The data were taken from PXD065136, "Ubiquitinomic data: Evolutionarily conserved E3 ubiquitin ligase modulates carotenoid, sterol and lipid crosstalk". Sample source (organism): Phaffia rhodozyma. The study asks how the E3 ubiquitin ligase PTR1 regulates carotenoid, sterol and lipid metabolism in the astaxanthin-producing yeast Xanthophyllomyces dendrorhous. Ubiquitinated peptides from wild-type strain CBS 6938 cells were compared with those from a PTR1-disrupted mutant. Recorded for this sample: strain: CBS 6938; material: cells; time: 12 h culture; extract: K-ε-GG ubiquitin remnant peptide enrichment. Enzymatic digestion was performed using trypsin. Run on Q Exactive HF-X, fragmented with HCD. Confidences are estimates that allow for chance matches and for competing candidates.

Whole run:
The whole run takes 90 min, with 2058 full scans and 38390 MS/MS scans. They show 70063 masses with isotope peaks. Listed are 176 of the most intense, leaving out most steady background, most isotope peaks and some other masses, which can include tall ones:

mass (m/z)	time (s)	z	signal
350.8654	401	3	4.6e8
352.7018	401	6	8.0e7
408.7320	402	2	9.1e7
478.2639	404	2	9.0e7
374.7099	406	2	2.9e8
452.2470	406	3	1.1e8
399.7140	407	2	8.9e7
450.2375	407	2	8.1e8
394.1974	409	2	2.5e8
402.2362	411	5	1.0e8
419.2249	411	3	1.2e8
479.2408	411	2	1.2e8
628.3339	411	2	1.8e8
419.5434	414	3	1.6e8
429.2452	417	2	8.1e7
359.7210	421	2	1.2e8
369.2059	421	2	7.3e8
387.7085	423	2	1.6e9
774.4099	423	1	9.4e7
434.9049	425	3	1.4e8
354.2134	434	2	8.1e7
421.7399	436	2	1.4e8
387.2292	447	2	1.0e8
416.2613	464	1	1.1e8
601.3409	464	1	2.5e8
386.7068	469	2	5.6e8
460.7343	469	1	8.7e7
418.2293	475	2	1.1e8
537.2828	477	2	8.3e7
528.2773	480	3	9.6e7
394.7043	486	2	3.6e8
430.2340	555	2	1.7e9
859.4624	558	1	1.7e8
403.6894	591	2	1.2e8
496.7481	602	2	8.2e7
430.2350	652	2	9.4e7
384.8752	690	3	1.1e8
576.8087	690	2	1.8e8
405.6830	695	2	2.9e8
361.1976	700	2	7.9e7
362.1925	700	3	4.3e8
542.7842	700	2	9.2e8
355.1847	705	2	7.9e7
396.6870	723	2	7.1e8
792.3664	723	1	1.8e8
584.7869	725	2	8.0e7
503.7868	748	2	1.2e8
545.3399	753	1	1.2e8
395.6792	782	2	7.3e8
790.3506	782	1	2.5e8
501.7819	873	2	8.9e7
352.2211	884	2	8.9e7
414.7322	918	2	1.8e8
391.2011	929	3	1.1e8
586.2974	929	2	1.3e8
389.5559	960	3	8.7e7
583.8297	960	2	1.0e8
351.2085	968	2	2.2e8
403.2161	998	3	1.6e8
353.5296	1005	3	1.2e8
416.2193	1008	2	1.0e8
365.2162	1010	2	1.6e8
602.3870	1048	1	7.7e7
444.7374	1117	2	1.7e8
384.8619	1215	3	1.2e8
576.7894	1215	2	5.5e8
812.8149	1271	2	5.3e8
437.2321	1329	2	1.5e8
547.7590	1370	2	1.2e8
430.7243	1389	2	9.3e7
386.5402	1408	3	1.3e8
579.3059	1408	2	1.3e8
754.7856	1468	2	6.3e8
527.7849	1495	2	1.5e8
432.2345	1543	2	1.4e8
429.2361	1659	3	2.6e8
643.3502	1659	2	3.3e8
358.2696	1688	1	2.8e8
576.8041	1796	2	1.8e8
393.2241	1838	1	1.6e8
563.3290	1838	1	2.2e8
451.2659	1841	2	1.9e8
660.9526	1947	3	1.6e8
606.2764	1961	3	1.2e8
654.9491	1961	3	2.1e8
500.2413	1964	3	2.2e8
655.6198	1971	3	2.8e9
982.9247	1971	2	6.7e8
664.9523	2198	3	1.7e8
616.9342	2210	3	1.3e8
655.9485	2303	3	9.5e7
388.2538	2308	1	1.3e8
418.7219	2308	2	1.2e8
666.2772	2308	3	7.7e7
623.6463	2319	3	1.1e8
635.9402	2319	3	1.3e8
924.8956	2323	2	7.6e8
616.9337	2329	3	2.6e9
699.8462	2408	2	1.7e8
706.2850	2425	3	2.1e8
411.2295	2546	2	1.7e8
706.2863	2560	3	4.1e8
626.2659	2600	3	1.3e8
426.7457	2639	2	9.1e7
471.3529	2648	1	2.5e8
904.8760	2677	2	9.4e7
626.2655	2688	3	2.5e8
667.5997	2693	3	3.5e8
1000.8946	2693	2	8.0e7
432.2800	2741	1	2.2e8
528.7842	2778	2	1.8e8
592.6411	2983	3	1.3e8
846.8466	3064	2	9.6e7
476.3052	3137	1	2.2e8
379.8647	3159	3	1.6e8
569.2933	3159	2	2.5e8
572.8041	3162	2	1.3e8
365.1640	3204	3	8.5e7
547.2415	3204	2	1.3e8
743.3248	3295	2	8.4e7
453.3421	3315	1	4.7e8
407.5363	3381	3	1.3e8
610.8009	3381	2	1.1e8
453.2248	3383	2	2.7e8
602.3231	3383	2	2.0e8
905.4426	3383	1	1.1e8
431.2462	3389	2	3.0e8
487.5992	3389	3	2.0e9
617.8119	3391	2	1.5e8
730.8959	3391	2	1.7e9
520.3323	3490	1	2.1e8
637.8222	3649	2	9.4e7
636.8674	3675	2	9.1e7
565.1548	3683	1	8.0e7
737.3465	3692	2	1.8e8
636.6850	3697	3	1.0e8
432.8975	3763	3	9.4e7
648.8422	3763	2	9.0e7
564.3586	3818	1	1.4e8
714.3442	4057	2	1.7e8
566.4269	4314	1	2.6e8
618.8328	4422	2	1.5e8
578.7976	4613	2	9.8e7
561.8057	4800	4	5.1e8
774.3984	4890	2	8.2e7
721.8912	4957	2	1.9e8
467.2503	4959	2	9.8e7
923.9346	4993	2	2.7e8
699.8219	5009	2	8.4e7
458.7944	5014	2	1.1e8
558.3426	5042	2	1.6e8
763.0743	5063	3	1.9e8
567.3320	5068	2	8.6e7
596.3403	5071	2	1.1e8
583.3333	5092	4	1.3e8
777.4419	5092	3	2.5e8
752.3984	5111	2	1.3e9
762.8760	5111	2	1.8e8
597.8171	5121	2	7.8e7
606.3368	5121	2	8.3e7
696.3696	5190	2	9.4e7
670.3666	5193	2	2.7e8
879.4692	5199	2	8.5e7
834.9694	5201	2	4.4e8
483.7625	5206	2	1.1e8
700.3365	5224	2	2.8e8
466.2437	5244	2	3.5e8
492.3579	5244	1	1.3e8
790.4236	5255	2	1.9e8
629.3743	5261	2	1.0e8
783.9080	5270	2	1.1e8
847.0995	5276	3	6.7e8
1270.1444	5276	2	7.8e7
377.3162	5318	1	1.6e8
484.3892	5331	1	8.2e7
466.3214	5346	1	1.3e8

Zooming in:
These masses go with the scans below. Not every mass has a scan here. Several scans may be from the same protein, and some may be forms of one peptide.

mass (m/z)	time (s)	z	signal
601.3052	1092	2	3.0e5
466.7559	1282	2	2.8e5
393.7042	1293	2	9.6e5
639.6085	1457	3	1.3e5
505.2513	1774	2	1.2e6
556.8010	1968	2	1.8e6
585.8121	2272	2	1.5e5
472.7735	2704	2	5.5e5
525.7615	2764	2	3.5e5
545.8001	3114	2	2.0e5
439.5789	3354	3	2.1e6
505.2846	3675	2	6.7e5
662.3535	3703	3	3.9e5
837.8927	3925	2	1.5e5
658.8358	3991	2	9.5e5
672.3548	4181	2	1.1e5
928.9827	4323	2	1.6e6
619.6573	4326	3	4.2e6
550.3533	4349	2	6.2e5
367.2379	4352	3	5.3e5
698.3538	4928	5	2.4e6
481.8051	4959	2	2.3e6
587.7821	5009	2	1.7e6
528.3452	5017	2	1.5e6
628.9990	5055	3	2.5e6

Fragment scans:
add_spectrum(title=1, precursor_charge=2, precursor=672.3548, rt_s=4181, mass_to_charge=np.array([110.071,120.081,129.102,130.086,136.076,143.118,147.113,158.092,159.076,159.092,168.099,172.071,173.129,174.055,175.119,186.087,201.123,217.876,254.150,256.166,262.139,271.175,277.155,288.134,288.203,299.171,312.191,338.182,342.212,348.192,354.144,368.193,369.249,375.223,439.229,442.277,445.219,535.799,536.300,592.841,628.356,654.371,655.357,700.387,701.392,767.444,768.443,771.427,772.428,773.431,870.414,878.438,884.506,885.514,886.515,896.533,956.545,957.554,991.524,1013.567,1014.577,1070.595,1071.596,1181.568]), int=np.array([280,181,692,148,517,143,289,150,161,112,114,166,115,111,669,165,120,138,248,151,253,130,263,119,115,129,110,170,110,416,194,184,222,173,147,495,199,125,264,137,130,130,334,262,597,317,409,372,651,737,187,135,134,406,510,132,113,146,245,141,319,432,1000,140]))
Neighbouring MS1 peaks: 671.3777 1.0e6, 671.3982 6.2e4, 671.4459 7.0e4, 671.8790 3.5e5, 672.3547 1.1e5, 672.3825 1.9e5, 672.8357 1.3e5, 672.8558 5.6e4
Fragment assignments: nothing assigned
Suggested sequence: unassigned

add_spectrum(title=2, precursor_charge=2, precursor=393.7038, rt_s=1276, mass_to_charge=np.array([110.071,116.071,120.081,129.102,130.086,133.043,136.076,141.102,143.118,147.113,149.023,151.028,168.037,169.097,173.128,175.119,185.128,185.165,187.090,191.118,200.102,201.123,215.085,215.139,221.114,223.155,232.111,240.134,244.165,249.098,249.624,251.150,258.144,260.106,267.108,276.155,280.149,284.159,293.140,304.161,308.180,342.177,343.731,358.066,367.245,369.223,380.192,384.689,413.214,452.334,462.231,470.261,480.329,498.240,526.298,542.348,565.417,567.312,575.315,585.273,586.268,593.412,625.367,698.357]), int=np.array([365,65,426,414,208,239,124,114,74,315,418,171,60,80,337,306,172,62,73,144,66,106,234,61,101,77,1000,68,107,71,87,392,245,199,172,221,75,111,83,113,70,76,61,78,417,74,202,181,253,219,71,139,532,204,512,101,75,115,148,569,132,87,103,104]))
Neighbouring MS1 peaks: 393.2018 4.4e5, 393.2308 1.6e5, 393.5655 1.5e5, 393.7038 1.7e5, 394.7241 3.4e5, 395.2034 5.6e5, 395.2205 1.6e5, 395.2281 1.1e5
Fragment assignments: nothing assigned
Suggested sequence: unidentified
Seems to contain ions of: RPILLSGHER (3+, m/z 393.23): y1 175.119, y2 304.161, b3 367.245, b4 480.329, y4 498.240, y5 585.273, b5 593.412, y6 698.357

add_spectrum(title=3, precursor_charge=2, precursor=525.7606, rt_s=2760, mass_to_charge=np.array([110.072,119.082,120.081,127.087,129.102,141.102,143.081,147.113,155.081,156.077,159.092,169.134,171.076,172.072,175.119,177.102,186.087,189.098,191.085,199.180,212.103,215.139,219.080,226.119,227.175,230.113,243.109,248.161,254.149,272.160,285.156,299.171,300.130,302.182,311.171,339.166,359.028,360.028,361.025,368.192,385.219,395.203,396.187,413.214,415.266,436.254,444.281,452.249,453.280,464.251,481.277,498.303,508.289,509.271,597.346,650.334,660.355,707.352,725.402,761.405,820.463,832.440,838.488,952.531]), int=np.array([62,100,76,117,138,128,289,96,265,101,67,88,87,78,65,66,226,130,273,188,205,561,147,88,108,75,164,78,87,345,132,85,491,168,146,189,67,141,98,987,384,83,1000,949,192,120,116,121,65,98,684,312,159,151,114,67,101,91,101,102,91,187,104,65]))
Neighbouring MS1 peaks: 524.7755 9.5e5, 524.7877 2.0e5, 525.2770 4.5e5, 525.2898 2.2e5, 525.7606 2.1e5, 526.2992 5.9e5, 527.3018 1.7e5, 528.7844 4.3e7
Fragment assignments: {"147.113": "y1", "660.355": "y6", "761.405": "y7", "832.440": "y8", "219.080": "b2", "129.102": "y1-H2O", "191.085": "a2"}
Suggested sequence: SMATALEEAK
Conf.: 0.90

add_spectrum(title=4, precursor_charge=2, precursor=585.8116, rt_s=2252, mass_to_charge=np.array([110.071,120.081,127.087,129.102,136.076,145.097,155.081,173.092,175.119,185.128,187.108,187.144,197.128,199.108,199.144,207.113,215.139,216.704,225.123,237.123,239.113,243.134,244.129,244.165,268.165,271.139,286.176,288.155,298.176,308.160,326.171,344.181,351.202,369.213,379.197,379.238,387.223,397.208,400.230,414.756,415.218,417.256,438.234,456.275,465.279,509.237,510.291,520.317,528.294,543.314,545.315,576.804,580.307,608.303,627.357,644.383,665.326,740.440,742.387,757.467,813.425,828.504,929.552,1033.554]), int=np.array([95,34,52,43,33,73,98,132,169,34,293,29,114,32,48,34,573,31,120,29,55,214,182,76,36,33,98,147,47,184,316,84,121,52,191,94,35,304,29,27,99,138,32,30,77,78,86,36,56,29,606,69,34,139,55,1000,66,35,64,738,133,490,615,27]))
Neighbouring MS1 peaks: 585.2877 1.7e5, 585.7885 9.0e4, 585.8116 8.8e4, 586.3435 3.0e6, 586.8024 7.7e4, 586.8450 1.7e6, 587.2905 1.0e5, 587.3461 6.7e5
Fragment assignments: {"244.165": "y2", "543.314": "y5", "1033.554": "y9", "239.113": "b2", "129.102": "y1-H2O", "576.804": "precursor-H2O++", "110.071": "imm(H)", "120.081": "imm(F)"}
Suggested sequence: HTLFEPTTPK
Conf.: 0.90

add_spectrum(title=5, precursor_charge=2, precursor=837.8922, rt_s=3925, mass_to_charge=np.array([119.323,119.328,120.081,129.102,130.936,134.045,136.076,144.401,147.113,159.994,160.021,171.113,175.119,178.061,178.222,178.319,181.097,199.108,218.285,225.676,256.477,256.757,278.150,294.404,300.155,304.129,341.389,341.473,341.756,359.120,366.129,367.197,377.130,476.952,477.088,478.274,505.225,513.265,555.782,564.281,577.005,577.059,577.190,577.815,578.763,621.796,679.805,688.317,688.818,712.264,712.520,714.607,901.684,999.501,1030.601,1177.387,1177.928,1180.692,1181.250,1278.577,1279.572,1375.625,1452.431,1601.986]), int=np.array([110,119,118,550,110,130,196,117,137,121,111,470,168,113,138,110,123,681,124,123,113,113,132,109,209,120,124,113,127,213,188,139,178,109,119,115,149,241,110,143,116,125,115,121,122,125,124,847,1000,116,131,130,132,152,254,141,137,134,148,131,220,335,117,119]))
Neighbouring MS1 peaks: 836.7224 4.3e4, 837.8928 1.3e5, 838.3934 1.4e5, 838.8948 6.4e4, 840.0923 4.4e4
Fragment assignments: {"134.045": "y1", "377.130": "y3", "505.225": "y4", "1278.577": "y11", "1375.625": "y12", "688.317": "y12++", "199.108": "b2", "300.155": "b3", "359.120": "y3-H2O", "679.805": "y12-NH3++", "181.097": "b2-H2O", "171.113": "a2", "120.081": "imm(F)", "688.818": "y12++ M+1"}
Suggested sequence: TPTPPGQWTGFKQDD
Conf.: 0.90

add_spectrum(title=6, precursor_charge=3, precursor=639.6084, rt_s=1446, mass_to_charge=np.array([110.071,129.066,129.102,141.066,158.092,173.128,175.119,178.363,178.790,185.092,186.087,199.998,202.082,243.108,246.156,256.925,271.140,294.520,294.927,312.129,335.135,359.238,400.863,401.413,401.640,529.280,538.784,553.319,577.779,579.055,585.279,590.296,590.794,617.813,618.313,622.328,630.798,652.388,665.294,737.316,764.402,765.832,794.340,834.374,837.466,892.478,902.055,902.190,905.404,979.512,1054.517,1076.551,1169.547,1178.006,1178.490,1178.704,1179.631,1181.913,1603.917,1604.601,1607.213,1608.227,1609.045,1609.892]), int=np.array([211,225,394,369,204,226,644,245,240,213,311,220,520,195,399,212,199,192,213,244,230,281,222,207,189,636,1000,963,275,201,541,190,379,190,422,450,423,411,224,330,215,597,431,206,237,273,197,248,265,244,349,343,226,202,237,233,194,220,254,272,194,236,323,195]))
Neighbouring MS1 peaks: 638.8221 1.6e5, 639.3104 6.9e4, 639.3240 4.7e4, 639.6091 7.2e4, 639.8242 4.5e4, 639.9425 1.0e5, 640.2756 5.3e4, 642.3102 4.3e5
Fragment assignments: {"175.119": "y1", "246.156": "y2", "359.238": "y3", "553.319": "y5", "652.388": "y6", "837.466": "y8", "1054.517": "y10", "1169.547": "y11", "585.279": "y11++", "665.294": "y12++", "737.316": "y14++", "765.832": "y15++", "794.340": "y16++", "186.087": "b3", "243.108": "b4", "312.129": "b5-H2O", "158.092": "a3", "202.082": "internal-GSG", "110.071": "imm(H)"}
Suggested sequence: GGAGSGGGSC(+57.02)DGC(+57.02)GQVGHLAR
Conf.: 0.75

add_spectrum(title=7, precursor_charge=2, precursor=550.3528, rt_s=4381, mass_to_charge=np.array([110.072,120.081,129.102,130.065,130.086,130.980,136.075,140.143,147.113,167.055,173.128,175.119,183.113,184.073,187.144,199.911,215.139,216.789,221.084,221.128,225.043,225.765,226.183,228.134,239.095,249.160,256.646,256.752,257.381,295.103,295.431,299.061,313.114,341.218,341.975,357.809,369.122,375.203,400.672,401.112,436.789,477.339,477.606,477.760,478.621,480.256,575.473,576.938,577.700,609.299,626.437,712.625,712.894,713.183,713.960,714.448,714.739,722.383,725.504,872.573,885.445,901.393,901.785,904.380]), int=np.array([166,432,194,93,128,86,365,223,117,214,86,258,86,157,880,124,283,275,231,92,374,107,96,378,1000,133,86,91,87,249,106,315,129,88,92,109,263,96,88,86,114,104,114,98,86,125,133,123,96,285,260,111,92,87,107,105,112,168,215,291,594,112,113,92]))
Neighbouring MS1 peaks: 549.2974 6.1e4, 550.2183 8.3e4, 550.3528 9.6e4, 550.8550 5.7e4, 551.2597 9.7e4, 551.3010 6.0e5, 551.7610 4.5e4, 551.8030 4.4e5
Fragment assignments: {"147.113": "y1", "626.437": "y5", "725.504": "y6", "872.573": "y7", "436.789": "y7++", "228.134": "b2", "375.203": "b3", "129.102": "y1-H2O", "130.086": "y1-NH3", "120.081": "imm(F)"}
Suggested sequence: LNFVLRPLK
Conf.: 0.99

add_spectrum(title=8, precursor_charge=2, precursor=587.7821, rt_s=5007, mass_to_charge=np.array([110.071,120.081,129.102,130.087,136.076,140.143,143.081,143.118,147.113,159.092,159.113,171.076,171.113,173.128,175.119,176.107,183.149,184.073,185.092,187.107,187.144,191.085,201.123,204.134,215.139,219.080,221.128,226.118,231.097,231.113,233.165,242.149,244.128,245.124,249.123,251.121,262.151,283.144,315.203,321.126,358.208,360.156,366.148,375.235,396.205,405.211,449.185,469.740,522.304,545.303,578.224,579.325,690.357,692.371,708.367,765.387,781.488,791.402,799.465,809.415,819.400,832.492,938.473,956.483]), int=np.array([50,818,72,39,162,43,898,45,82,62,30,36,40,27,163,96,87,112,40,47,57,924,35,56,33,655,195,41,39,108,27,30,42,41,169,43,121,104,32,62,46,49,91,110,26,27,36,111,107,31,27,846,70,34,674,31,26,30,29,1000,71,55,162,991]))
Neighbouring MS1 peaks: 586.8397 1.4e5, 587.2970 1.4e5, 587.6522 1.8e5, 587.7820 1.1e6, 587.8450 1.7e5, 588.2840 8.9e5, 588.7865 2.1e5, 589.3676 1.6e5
Fragment assignments: {"175.119": "y1", "262.151": "y2", "375.235": "y3", "522.304": "y4", "579.325": "y5", "708.367": "y6", "809.415": "y7", "405.211": "y7++", "956.483": "y8", "219.080": "b2", "366.148": "b3", "245.124": "y2-NH3", "358.208": "y3-NH3", "690.357": "y6-H2O", "791.402": "y7-H2O", "396.205": "y7-H2O++", "938.473": "y8-H2O", "469.740": "y8-H2O++", "449.185": "b4-H2O", "578.224": "b5-H2O", "191.085": "a2", "173.128": "internal-LS-CO", "201.123": "internal-LS", "221.128": "internal-FT-CO", "231.097": "internal-TE", "231.113": "internal-FT-H2O", "249.123": "internal-FT", "120.081": "imm(F)"}
Suggested sequence: SMFTEGFLSR
Conf.: 0.99

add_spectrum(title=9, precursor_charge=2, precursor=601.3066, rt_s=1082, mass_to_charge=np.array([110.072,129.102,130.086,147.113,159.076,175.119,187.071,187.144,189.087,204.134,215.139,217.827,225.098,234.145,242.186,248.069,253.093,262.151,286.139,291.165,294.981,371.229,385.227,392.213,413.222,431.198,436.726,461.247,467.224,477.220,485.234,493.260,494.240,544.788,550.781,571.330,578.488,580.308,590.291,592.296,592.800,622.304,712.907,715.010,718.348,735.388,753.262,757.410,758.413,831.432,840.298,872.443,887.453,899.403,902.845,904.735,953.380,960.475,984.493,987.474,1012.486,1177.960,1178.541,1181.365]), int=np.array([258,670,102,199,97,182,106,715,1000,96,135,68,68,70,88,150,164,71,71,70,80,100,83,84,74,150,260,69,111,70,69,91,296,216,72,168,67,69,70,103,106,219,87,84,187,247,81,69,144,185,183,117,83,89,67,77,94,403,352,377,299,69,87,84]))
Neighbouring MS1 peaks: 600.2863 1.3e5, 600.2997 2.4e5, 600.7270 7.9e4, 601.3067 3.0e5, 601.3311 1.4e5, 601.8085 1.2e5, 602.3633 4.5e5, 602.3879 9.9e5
Fragment assignments: {"147.113": "y1", "234.145": "y2", "291.165": "y3", "392.213": "y4", "493.260": "y5", "622.304": "y6", "735.388": "y7", "872.443": "y8", "436.726": "y8++", "987.474": "y9", "494.240": "y9++", "550.781": "y10++", "215.139": "b2", "467.224": "b4", "580.308": "b5", "129.102": "y1-H2O", "130.086": "y1-NH3", "485.234": "y9-H2O++", "187.144": "a2", "592.296": "precursor-H2O++", "110.072": "imm(H)", "592.800": "precursor-H2O++ M+1"}
Suggested sequence: TIDHLETTGSK
Conf.: 0.99

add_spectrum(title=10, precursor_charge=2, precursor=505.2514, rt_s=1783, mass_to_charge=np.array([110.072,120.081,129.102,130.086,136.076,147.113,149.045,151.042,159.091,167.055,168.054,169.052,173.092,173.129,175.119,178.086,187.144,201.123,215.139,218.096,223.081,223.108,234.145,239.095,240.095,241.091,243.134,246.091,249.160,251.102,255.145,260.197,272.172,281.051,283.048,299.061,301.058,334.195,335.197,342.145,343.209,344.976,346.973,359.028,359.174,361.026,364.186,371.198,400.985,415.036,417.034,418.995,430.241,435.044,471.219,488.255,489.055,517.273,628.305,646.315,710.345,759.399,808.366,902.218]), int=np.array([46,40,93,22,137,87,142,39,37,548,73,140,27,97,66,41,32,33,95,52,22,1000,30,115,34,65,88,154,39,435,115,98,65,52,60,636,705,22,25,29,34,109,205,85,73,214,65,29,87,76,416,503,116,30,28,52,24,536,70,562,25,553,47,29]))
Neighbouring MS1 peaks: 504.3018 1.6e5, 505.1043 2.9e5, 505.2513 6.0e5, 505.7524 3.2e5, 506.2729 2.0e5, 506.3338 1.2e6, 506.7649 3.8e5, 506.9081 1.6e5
Fragment assignments: {"175.119": "y1", "272.172": "y2", "343.209": "y3", "430.241": "y4", "517.273": "y5", "646.315": "y6", "759.399": "y7", "251.102": "b2", "364.186": "b3", "255.145": "y2-NH3", "628.305": "y6-H2O", "371.198": "y7-H2O++", "223.108": "a2", "136.076": "imm(Y)"}
Suggested sequence: SYLESSAPR
Conf.: 0.99

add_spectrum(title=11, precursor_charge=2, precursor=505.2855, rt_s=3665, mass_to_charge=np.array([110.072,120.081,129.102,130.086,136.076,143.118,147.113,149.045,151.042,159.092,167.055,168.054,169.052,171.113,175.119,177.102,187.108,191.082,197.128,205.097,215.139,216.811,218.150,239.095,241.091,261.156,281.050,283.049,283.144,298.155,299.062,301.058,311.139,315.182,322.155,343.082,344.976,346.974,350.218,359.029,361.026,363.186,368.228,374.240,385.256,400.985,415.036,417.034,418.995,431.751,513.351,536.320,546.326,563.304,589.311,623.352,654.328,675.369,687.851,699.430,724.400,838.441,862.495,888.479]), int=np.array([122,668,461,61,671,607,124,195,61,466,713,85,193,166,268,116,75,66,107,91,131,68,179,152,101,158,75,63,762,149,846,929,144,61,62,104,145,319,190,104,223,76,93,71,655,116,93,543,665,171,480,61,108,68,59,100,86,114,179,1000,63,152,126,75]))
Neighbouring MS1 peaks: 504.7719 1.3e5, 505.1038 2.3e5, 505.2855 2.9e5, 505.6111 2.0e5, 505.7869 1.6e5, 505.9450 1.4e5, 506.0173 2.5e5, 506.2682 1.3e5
Fragment assignments: {"175.119": "y1", "385.256": "y3", "513.351": "y4", "699.430": "y5", "350.218": "y5++", "862.495": "y6", "431.751": "y6++", "311.139": "b2", "368.228": "y3-NH3", "283.144": "a2", "120.081": "imm(F)", "136.076": "imm(Y)", "159.092": "imm(W)"}
Suggested sequence: FYWKPLR
Conf.: 0.98

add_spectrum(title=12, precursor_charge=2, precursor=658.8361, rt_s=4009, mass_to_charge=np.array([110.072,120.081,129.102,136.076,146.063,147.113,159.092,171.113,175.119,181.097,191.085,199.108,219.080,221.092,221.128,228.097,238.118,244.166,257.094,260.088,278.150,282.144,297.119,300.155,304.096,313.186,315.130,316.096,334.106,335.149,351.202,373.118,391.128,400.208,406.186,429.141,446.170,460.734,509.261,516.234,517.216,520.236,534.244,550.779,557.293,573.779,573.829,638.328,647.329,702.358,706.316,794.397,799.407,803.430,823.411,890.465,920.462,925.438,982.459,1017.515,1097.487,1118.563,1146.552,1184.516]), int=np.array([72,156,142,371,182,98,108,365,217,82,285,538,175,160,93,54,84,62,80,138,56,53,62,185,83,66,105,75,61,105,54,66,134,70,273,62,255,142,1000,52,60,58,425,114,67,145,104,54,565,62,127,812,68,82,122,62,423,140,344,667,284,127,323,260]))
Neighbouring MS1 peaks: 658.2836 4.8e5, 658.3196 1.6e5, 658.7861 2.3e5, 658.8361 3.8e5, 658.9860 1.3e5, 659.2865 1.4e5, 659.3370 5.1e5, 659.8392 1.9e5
Relative to scan 5, this peptide measures about 358.11 Da lighter. Shared peaks include that scan's b2 and b3. Shifted by that mass, divided by the ion's charge: scan 5's y4 to 147.113 (y1 here), y11 to 920.462 (y8 here), y12 to 1017.515 (y9 here), y12++ to 509.261 (y9++ here).
Fragment assignments: {"147.113": "y1", "351.202": "y3", "638.328": "y5", "823.411": "y7", "920.462": "y8", "460.734": "y8++", "1017.515": "y9", "509.261": "y9++", "1118.563": "y10", "199.108": "b2", "300.155": "b3", "129.102": "y1-H2O", "550.779": "y10-H2O++", "181.097": "b2-H2O", "282.144": "b3-H2O", "171.113": "a2", "120.081": "imm(F)", "159.092": "imm(W)"}
Suggested sequence: TPTPPGQWTGFK
Conf.: 0.99
Probably mixed in: MSDGMFLQAC(+57.02)R (2+, m/z 658.28): y1 175.119, b2 219.080, b3 334.106, y2 335.149, b4 391.128, y3 406.186, y4 534.244, y5 647.329, y6 794.397, y7 925.438, y8 982.459, y9 1097.487, y10 1184.516

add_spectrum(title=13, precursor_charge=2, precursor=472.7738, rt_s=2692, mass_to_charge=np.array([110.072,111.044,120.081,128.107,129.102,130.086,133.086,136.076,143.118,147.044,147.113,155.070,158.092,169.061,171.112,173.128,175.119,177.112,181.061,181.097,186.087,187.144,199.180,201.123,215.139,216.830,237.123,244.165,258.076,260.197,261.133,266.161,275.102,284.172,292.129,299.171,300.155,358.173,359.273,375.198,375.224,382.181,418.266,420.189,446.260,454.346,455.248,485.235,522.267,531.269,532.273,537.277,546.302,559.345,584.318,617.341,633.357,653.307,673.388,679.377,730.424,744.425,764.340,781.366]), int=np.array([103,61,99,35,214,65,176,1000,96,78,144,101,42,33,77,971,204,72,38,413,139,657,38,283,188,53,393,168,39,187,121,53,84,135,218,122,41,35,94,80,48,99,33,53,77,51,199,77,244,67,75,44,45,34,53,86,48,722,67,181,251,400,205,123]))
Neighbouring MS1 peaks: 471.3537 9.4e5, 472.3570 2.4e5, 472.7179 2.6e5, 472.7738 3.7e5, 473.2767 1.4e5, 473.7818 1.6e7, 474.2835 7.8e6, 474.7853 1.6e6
Fragment assignments: {"147.113": "y1", "260.197": "y2", "375.224": "y3", "446.260": "y4", "559.345": "y5", "673.388": "y6", "744.425": "y7", "201.123": "b2", "129.102": "y1-H2O", "130.086": "y1-NH3", "173.128": "a2", "244.165": "a3", "299.171": "internal-ANI", "300.155": "internal-IAD"}
Suggested sequence: TVANIADIK
Conf.: 0.99
Probably mixed in: YQMFAER (2+, m/z 472.72): y1 175.119, b2 292.129, y3 375.198, y4 522.267, y5 653.307, y6 781.366

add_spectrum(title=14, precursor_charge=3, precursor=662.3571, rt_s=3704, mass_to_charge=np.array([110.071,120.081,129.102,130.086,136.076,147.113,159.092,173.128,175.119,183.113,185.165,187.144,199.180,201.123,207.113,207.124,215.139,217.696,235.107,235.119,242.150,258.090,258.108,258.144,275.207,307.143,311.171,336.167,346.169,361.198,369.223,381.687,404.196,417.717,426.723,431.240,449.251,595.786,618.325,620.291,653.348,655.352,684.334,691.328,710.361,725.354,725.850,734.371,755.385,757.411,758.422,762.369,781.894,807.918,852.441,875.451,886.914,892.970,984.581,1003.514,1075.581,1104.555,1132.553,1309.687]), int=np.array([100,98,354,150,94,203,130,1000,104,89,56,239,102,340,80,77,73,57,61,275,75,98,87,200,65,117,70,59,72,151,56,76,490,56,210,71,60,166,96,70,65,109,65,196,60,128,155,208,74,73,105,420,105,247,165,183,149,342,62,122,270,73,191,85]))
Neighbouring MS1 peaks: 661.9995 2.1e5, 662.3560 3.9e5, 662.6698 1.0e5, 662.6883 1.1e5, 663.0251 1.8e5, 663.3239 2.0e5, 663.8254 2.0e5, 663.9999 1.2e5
Fragment assignments: {"147.113": "y1", "275.207": "y2", "1075.581": "y9", "1309.687": "y11", "655.352": "y11++", "807.918": "y14++", "892.970": "y16++", "201.123": "b2", "258.144": "b3", "129.102": "y1-H2O", "130.086": "y1-NH3", "183.113": "b2-H2O", "173.128": "a2", "449.251": "internal-HPIT", "110.071": "imm(H)", "120.081": "imm(F)"}
Suggested sequence: TVGLFSAPHPITC(+57.02)TEVKK
Conf.: 0.90
Probably mixed in: RGYWGAALQEPHTIPC(+57.02)K (3+, m/z 662.00): y2 307.143, y3 404.196, y5 618.325, b5 620.291, b6 691.328, y6 755.385, b7 762.369, y7 852.441, b8 875.451, b9 1003.514, b10 1132.553

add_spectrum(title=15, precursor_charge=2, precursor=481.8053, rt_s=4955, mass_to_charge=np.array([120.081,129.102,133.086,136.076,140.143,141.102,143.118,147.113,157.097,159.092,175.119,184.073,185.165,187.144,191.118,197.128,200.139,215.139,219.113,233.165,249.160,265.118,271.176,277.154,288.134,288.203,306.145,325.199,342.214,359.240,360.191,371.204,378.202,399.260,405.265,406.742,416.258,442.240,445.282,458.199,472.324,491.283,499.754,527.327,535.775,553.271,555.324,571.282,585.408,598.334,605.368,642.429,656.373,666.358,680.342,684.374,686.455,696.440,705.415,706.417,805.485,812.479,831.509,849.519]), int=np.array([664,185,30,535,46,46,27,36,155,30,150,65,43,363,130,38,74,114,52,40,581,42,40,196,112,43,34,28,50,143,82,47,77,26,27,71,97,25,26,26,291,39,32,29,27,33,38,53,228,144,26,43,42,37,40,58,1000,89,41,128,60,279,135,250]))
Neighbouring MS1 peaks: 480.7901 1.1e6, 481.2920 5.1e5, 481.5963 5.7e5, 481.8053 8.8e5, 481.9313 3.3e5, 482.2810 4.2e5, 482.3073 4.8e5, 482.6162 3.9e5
Fragment assignments: {"175.119": "y1", "288.203": "y2", "359.240": "y3", "472.324": "y4", "585.408": "y5", "686.455": "y6", "849.519": "y7", "277.154": "b2", "378.202": "b3", "491.283": "b4", "271.176": "y2-NH3", "342.214": "y3-NH3", "831.509": "y7-H2O", "416.258": "y7-H2O++", "360.191": "b3-H2O", "249.160": "a2", "187.144": "internal-TL-CO", "197.128": "internal-TL-H2O", "215.139": "internal-TL", "265.118": "internal-YT", "399.260": "internal-TLIA", "136.076": "imm(Y)"}
Suggested sequence: IYTLIALR
Conf.: 0.99

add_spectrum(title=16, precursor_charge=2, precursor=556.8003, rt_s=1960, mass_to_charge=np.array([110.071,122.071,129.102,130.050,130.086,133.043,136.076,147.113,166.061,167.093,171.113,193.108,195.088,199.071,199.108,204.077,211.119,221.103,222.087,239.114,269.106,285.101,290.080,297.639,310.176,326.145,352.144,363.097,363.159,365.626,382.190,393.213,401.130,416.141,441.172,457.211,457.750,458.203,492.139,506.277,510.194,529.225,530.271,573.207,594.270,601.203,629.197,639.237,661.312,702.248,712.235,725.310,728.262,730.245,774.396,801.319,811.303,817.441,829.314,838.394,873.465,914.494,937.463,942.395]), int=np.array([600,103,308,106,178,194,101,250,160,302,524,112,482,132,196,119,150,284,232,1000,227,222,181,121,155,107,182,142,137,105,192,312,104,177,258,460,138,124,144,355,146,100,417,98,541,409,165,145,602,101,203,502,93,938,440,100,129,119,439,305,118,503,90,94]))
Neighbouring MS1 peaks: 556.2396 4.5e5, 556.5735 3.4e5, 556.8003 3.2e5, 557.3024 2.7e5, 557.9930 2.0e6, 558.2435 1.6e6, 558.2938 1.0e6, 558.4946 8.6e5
Fragment assignments: {"147.113": "y1", "817.441": "y7", "914.494": "y8", "457.750": "y8++", "506.277": "y9++", "199.108": "b2", "129.102": "y1-H2O", "130.086": "y1-NH3", "171.113": "a2"}
Suggested sequence: TPPTLNDVQK
Conf.: 0.90

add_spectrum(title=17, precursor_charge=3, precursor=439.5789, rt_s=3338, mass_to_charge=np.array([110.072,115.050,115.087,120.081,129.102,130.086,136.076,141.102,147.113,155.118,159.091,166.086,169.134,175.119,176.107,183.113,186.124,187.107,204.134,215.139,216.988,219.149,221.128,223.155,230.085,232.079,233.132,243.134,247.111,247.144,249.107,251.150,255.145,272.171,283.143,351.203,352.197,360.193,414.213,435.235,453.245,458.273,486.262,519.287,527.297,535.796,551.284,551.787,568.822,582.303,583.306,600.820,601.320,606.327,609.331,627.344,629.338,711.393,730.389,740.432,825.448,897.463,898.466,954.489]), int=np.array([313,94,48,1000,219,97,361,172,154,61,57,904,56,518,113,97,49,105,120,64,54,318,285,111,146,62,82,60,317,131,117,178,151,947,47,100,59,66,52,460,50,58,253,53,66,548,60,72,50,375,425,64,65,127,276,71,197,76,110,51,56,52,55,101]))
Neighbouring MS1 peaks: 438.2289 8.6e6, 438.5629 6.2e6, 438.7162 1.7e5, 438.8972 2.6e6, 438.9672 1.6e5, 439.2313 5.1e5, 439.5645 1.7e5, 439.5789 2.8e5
Fragment assignments: {"175.119": "y1", "458.273": "y4", "486.262": "y8++", "535.796": "y9++", "609.331": "y10++", "247.144": "b2", "221.128": "y4-NH3++", "711.393": "y6-NH3", "897.463": "y7-NH3", "954.489": "y8-NH3", "600.820": "y10-NH3++", "219.149": "a2", "120.081": "imm(F)", "159.091": "imm(W)", "601.320": "y10-NH3++ M+1", "898.466": "y7-NH3 M+1"}
Suggested sequence: VFVGWNRPSVR
Conf.: 0.95
Probably mixed in: HLYLFGK (2+, m/z 439.25): y1 147.113, y2 204.134, b2 251.150, y3 351.203, b3 414.213, b4 527.297, y6 740.432

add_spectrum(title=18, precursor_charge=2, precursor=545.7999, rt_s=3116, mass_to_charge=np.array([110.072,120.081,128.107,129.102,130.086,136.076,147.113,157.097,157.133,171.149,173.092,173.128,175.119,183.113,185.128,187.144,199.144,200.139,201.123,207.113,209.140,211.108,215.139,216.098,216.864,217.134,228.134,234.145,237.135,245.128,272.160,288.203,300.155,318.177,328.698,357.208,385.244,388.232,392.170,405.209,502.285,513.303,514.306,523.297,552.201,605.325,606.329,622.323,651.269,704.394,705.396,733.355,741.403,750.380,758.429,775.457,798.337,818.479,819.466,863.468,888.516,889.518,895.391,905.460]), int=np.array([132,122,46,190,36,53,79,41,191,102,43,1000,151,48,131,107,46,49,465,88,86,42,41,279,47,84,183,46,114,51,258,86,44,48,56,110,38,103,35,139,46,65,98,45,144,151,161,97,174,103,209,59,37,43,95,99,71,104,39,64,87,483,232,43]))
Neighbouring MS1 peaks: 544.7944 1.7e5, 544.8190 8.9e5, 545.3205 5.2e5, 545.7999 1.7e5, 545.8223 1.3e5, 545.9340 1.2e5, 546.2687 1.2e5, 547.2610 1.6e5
Fragment assignments: {"147.113": "y1", "234.145": "y2", "622.323": "y6", "750.380": "y7", "863.468": "y8", "228.134": "b2", "129.102": "y1-H2O", "130.086": "y1-NH3", "733.355": "y7-NH3", "211.108": "b2-NH3", "200.139": "a2"}
Suggested sequence: LNIQGTVMSK
Conf.: 0.90
Probably mixed in: TVALVSISGNK (2+, m/z 544.82): b2 201.123, b3 272.160, y3 318.177, b4 385.244, y4 405.209, y6 605.325, y7 704.394, y9 888.516

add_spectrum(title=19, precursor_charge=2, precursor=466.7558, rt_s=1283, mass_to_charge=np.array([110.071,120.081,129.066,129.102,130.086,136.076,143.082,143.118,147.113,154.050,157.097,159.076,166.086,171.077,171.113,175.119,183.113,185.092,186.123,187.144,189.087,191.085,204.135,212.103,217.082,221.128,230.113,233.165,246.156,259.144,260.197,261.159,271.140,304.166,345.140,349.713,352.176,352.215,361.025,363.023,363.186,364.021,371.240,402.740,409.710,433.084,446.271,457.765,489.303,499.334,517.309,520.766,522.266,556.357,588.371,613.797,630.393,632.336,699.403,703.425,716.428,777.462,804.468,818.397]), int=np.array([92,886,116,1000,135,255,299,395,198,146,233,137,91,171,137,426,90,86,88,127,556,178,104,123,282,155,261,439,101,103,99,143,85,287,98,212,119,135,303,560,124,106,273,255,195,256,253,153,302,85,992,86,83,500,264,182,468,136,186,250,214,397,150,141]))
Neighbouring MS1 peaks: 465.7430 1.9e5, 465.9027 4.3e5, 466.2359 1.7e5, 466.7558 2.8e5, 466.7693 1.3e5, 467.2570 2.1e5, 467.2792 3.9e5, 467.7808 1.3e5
Fragment assignments: {"147.113": "y1", "260.197": "y2", "489.303": "y5", "588.371": "y6", "716.428": "y7", "217.082": "b2", "345.140": "b3", "129.102": "y1-H2O", "130.086": "y1-NH3", "699.403": "y7-NH3", "349.713": "y7-H2O++", "189.087": "a2"}
Suggested sequence: SEQVSAAIK
Conf.: 0.99

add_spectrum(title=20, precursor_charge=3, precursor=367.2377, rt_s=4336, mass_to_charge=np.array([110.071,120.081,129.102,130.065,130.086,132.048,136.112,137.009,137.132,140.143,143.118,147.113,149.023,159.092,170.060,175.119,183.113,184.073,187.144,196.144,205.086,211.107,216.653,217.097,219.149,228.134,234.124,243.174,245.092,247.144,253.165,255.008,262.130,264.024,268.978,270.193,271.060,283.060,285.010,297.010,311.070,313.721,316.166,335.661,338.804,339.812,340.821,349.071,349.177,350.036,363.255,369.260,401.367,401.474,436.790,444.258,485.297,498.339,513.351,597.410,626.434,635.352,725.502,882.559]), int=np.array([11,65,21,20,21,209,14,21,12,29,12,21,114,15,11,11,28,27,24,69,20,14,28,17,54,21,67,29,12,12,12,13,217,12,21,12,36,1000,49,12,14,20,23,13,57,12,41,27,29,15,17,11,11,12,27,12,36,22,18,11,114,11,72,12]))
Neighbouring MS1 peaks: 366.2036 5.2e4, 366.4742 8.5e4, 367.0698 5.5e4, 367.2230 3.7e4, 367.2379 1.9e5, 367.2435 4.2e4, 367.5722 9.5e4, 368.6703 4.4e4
Same neutral mass as scan 7, in a different charge state. Recurring here: scan 7's b2, y1, y5, y6 and y7++.
Fragment assignments: {"147.113": "y1", "513.351": "y4", "626.434": "y5", "313.721": "y5++", "725.502": "y6", "363.255": "y6++", "436.790": "y7++", "228.134": "b2", "129.102": "y1-H2O", "130.086": "y1-NH3", "485.297": "y8-NH3++", "211.107": "b2-NH3", "120.081": "imm(F)"}
Suggested sequence: LNFVLRPLK
Conf.: 0.99

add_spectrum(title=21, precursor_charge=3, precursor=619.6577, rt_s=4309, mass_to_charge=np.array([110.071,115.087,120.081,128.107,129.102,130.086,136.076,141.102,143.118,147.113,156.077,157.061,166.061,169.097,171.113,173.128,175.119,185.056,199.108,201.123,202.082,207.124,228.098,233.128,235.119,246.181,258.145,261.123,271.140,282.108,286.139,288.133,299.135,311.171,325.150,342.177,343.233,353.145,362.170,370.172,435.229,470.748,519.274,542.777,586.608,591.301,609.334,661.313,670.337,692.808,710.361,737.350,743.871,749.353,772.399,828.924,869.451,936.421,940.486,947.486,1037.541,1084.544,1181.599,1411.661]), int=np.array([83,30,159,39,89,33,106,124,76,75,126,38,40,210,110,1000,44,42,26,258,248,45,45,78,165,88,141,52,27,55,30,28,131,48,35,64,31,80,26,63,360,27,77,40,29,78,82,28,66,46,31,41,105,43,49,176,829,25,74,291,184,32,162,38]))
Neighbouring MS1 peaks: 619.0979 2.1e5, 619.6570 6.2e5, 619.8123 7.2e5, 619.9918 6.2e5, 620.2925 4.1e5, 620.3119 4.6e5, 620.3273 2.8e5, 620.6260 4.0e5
Relative to scan 14, this peptide measures about 128.10 Da lighter. The peaks in common include that scan's b2, b3 and y1. Moved by the same mass, divided by the ion's charge: scan 14's y9 to 947.486 (y8 here), y11 to 1181.599 (y10 here), y11++ to 591.301 (y10++ here), y14++ to 743.871 (y13++ here), y16++ to 828.924 (y15++ here).
Fragment assignments: {"147.113": "y1", "246.181": "y2", "737.350": "y6", "947.486": "y8", "1084.544": "y9", "542.777": "y9++", "1181.599": "y10", "591.301": "y10++", "670.337": "y12++", "743.871": "y13++", "828.924": "y15++", "201.123": "b2", "258.145": "b3", "129.102": "y1-H2O", "130.086": "y1-NH3", "869.451": "y16-H2O++", "173.128": "a2", "141.102": "internal-AP-CO", "143.118": "internal-GL-CO", "169.097": "internal-AP", "171.113": "internal-GL", "207.124": "internal-PH-CO", "235.119": "internal-PH", "110.071": "imm(H)", "120.081": "imm(F)"}
Suggested sequence: TVGLFSAPHPITC(+57.02)TEVK
Conf.: 0.99
Probably mixed in: SNPAPYSSFLR (2+, m/z 619.81): y1 175.119, b2 202.082, b3 299.135, b4 370.172, y5 609.334, y6 772.399, y8 940.486, y9 1037.541

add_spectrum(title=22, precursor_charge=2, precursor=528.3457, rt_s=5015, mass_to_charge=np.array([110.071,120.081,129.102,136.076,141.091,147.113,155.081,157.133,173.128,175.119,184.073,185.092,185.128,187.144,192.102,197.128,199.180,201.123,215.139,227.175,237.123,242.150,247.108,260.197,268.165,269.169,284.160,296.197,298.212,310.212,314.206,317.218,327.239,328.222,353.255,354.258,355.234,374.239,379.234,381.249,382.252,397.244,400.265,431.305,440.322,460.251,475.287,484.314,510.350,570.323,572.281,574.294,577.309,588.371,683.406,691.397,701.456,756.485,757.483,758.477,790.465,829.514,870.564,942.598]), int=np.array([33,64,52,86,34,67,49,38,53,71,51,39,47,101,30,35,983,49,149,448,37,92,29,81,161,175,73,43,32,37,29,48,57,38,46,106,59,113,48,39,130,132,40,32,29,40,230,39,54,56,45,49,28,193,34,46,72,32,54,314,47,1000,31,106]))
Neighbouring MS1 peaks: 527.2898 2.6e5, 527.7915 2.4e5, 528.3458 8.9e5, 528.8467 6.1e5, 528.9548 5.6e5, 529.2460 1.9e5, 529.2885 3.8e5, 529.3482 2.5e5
Fragment assignments: {"147.113": "y1", "260.197": "y2", "317.218": "y3", "374.239": "y4", "475.287": "y5", "588.371": "y6", "701.456": "y7", "758.477": "y8", "829.514": "y9", "942.598": "y10", "227.175": "b2", "298.212": "b3", "355.234": "b4", "129.102": "y1-H2O", "199.180": "a2", "327.239": "a4", "157.133": "internal-LA-CO", "185.128": "internal-LA", "187.144": "internal-IT-CO", "197.128": "internal-IT-H2O", "215.139": "internal-IT", "242.150": "internal-LAG", "310.212": "internal-LIT-H2O", "328.222": "internal-LIT"}
Suggested sequence: LLAGLITGGIK
Conf.: 0.99

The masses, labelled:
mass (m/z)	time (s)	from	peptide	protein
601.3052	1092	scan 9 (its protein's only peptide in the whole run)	TIDHLETTGSK	peptidyl-tRNA hydrolase (A0A0F7SIQ4) (rests on one peptide)
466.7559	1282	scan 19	SEQVSAAIK	glutamine--tRNA ligase (A0A0F7SI40)
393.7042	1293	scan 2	unassigned	-
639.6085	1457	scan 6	GGAGSGGGSC(+57.02)DGC(+57.02)GQVGHLAR (uncertain)	-
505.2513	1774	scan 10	SYLESSAPR	glutamine--tRNA ligase (A0A0F7SI40)
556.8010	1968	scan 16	TPPTLNDVQK	glutamine--tRNA ligase (A0A0F7SI40)
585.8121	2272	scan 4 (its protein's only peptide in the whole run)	HTLFEPTTPK	Exosomal 3'-5' exoribonuclease complex, subunit Rrp46 (A0A0F7SIG8) (rests on one peptide)
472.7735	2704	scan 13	TVANIADIK	Uncharacterized protein (A0A0F7SV67)
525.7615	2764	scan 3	SMATALEEAK	glutamine--tRNA ligase (A0A0F7SI40)
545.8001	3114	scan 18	LNIQGTVMSK	glutamine--tRNA ligase (A0A0F7SI40)
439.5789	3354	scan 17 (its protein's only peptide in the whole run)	VFVGWNRPSVR	Uncharacterized protein (A0A0F7SXU6) (rests on one peptide)
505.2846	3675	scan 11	FYWKPLR	Uncharacterized protein (A0A0F7SV67)
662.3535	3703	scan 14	TVGLFSAPHPITC(+57.02)TEVKK	glutamine--tRNA ligase (A0A0F7SI40)
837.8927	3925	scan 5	TPTPPGQWTGFKQDD	NDUFA5
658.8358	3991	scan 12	TPTPPGQWTGFK	NDUFA5
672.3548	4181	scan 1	unassigned	-
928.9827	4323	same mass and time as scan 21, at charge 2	TVGLFSAPHPITC(+57.02)TEVK	glutamine--tRNA ligase (A0A0F7SI40)
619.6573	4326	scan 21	TVGLFSAPHPITC(+57.02)TEVK	glutamine--tRNA ligase (A0A0F7SI40)
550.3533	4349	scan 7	LNFVLRPLK	glutamine--tRNA ligase (A0A0F7SI40)
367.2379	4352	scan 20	LNFVLRPLK	glutamine--tRNA ligase (A0A0F7SI40)
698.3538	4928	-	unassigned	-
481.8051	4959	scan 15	IYTLIALR	glutamine--tRNA ligase (A0A0F7SI40)
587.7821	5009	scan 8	SMFTEGFLSR	glutamine--tRNA ligase (A0A0F7SI40)
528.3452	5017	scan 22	LLAGLITGGIK	glutamine--tRNA ligase (A0A0F7SI40)
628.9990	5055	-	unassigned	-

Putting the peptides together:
- Scans 3, 7, 8, 10, 14, 15, 16, 18, 19, 20, 21 and 22: 11 peptides of glutamine--tRNA ligase (A0A0F7SI40, Phaffia rhodozyma). These scans cover residues 5-14, 65-75, 96-104, 224-233, 492-501, 521-528, 564-581, 640-657 and 746-755 of its 848 residues.
- Scans 5 and 12: 2 peptides of NADH ubiquinone reductase NDUFA5 subunit (NDUFA5, A0A0F7SFB8, Phaffia rhodozyma). These scans cover residues 128-142 of its 142 residues.
- Scans 11 and 13: 2 peptides of Uncharacterized protein (A0A0F7SV67, Phaffia rhodozyma). These scans cover residues 79-87 and 429-435 of its 636 residues.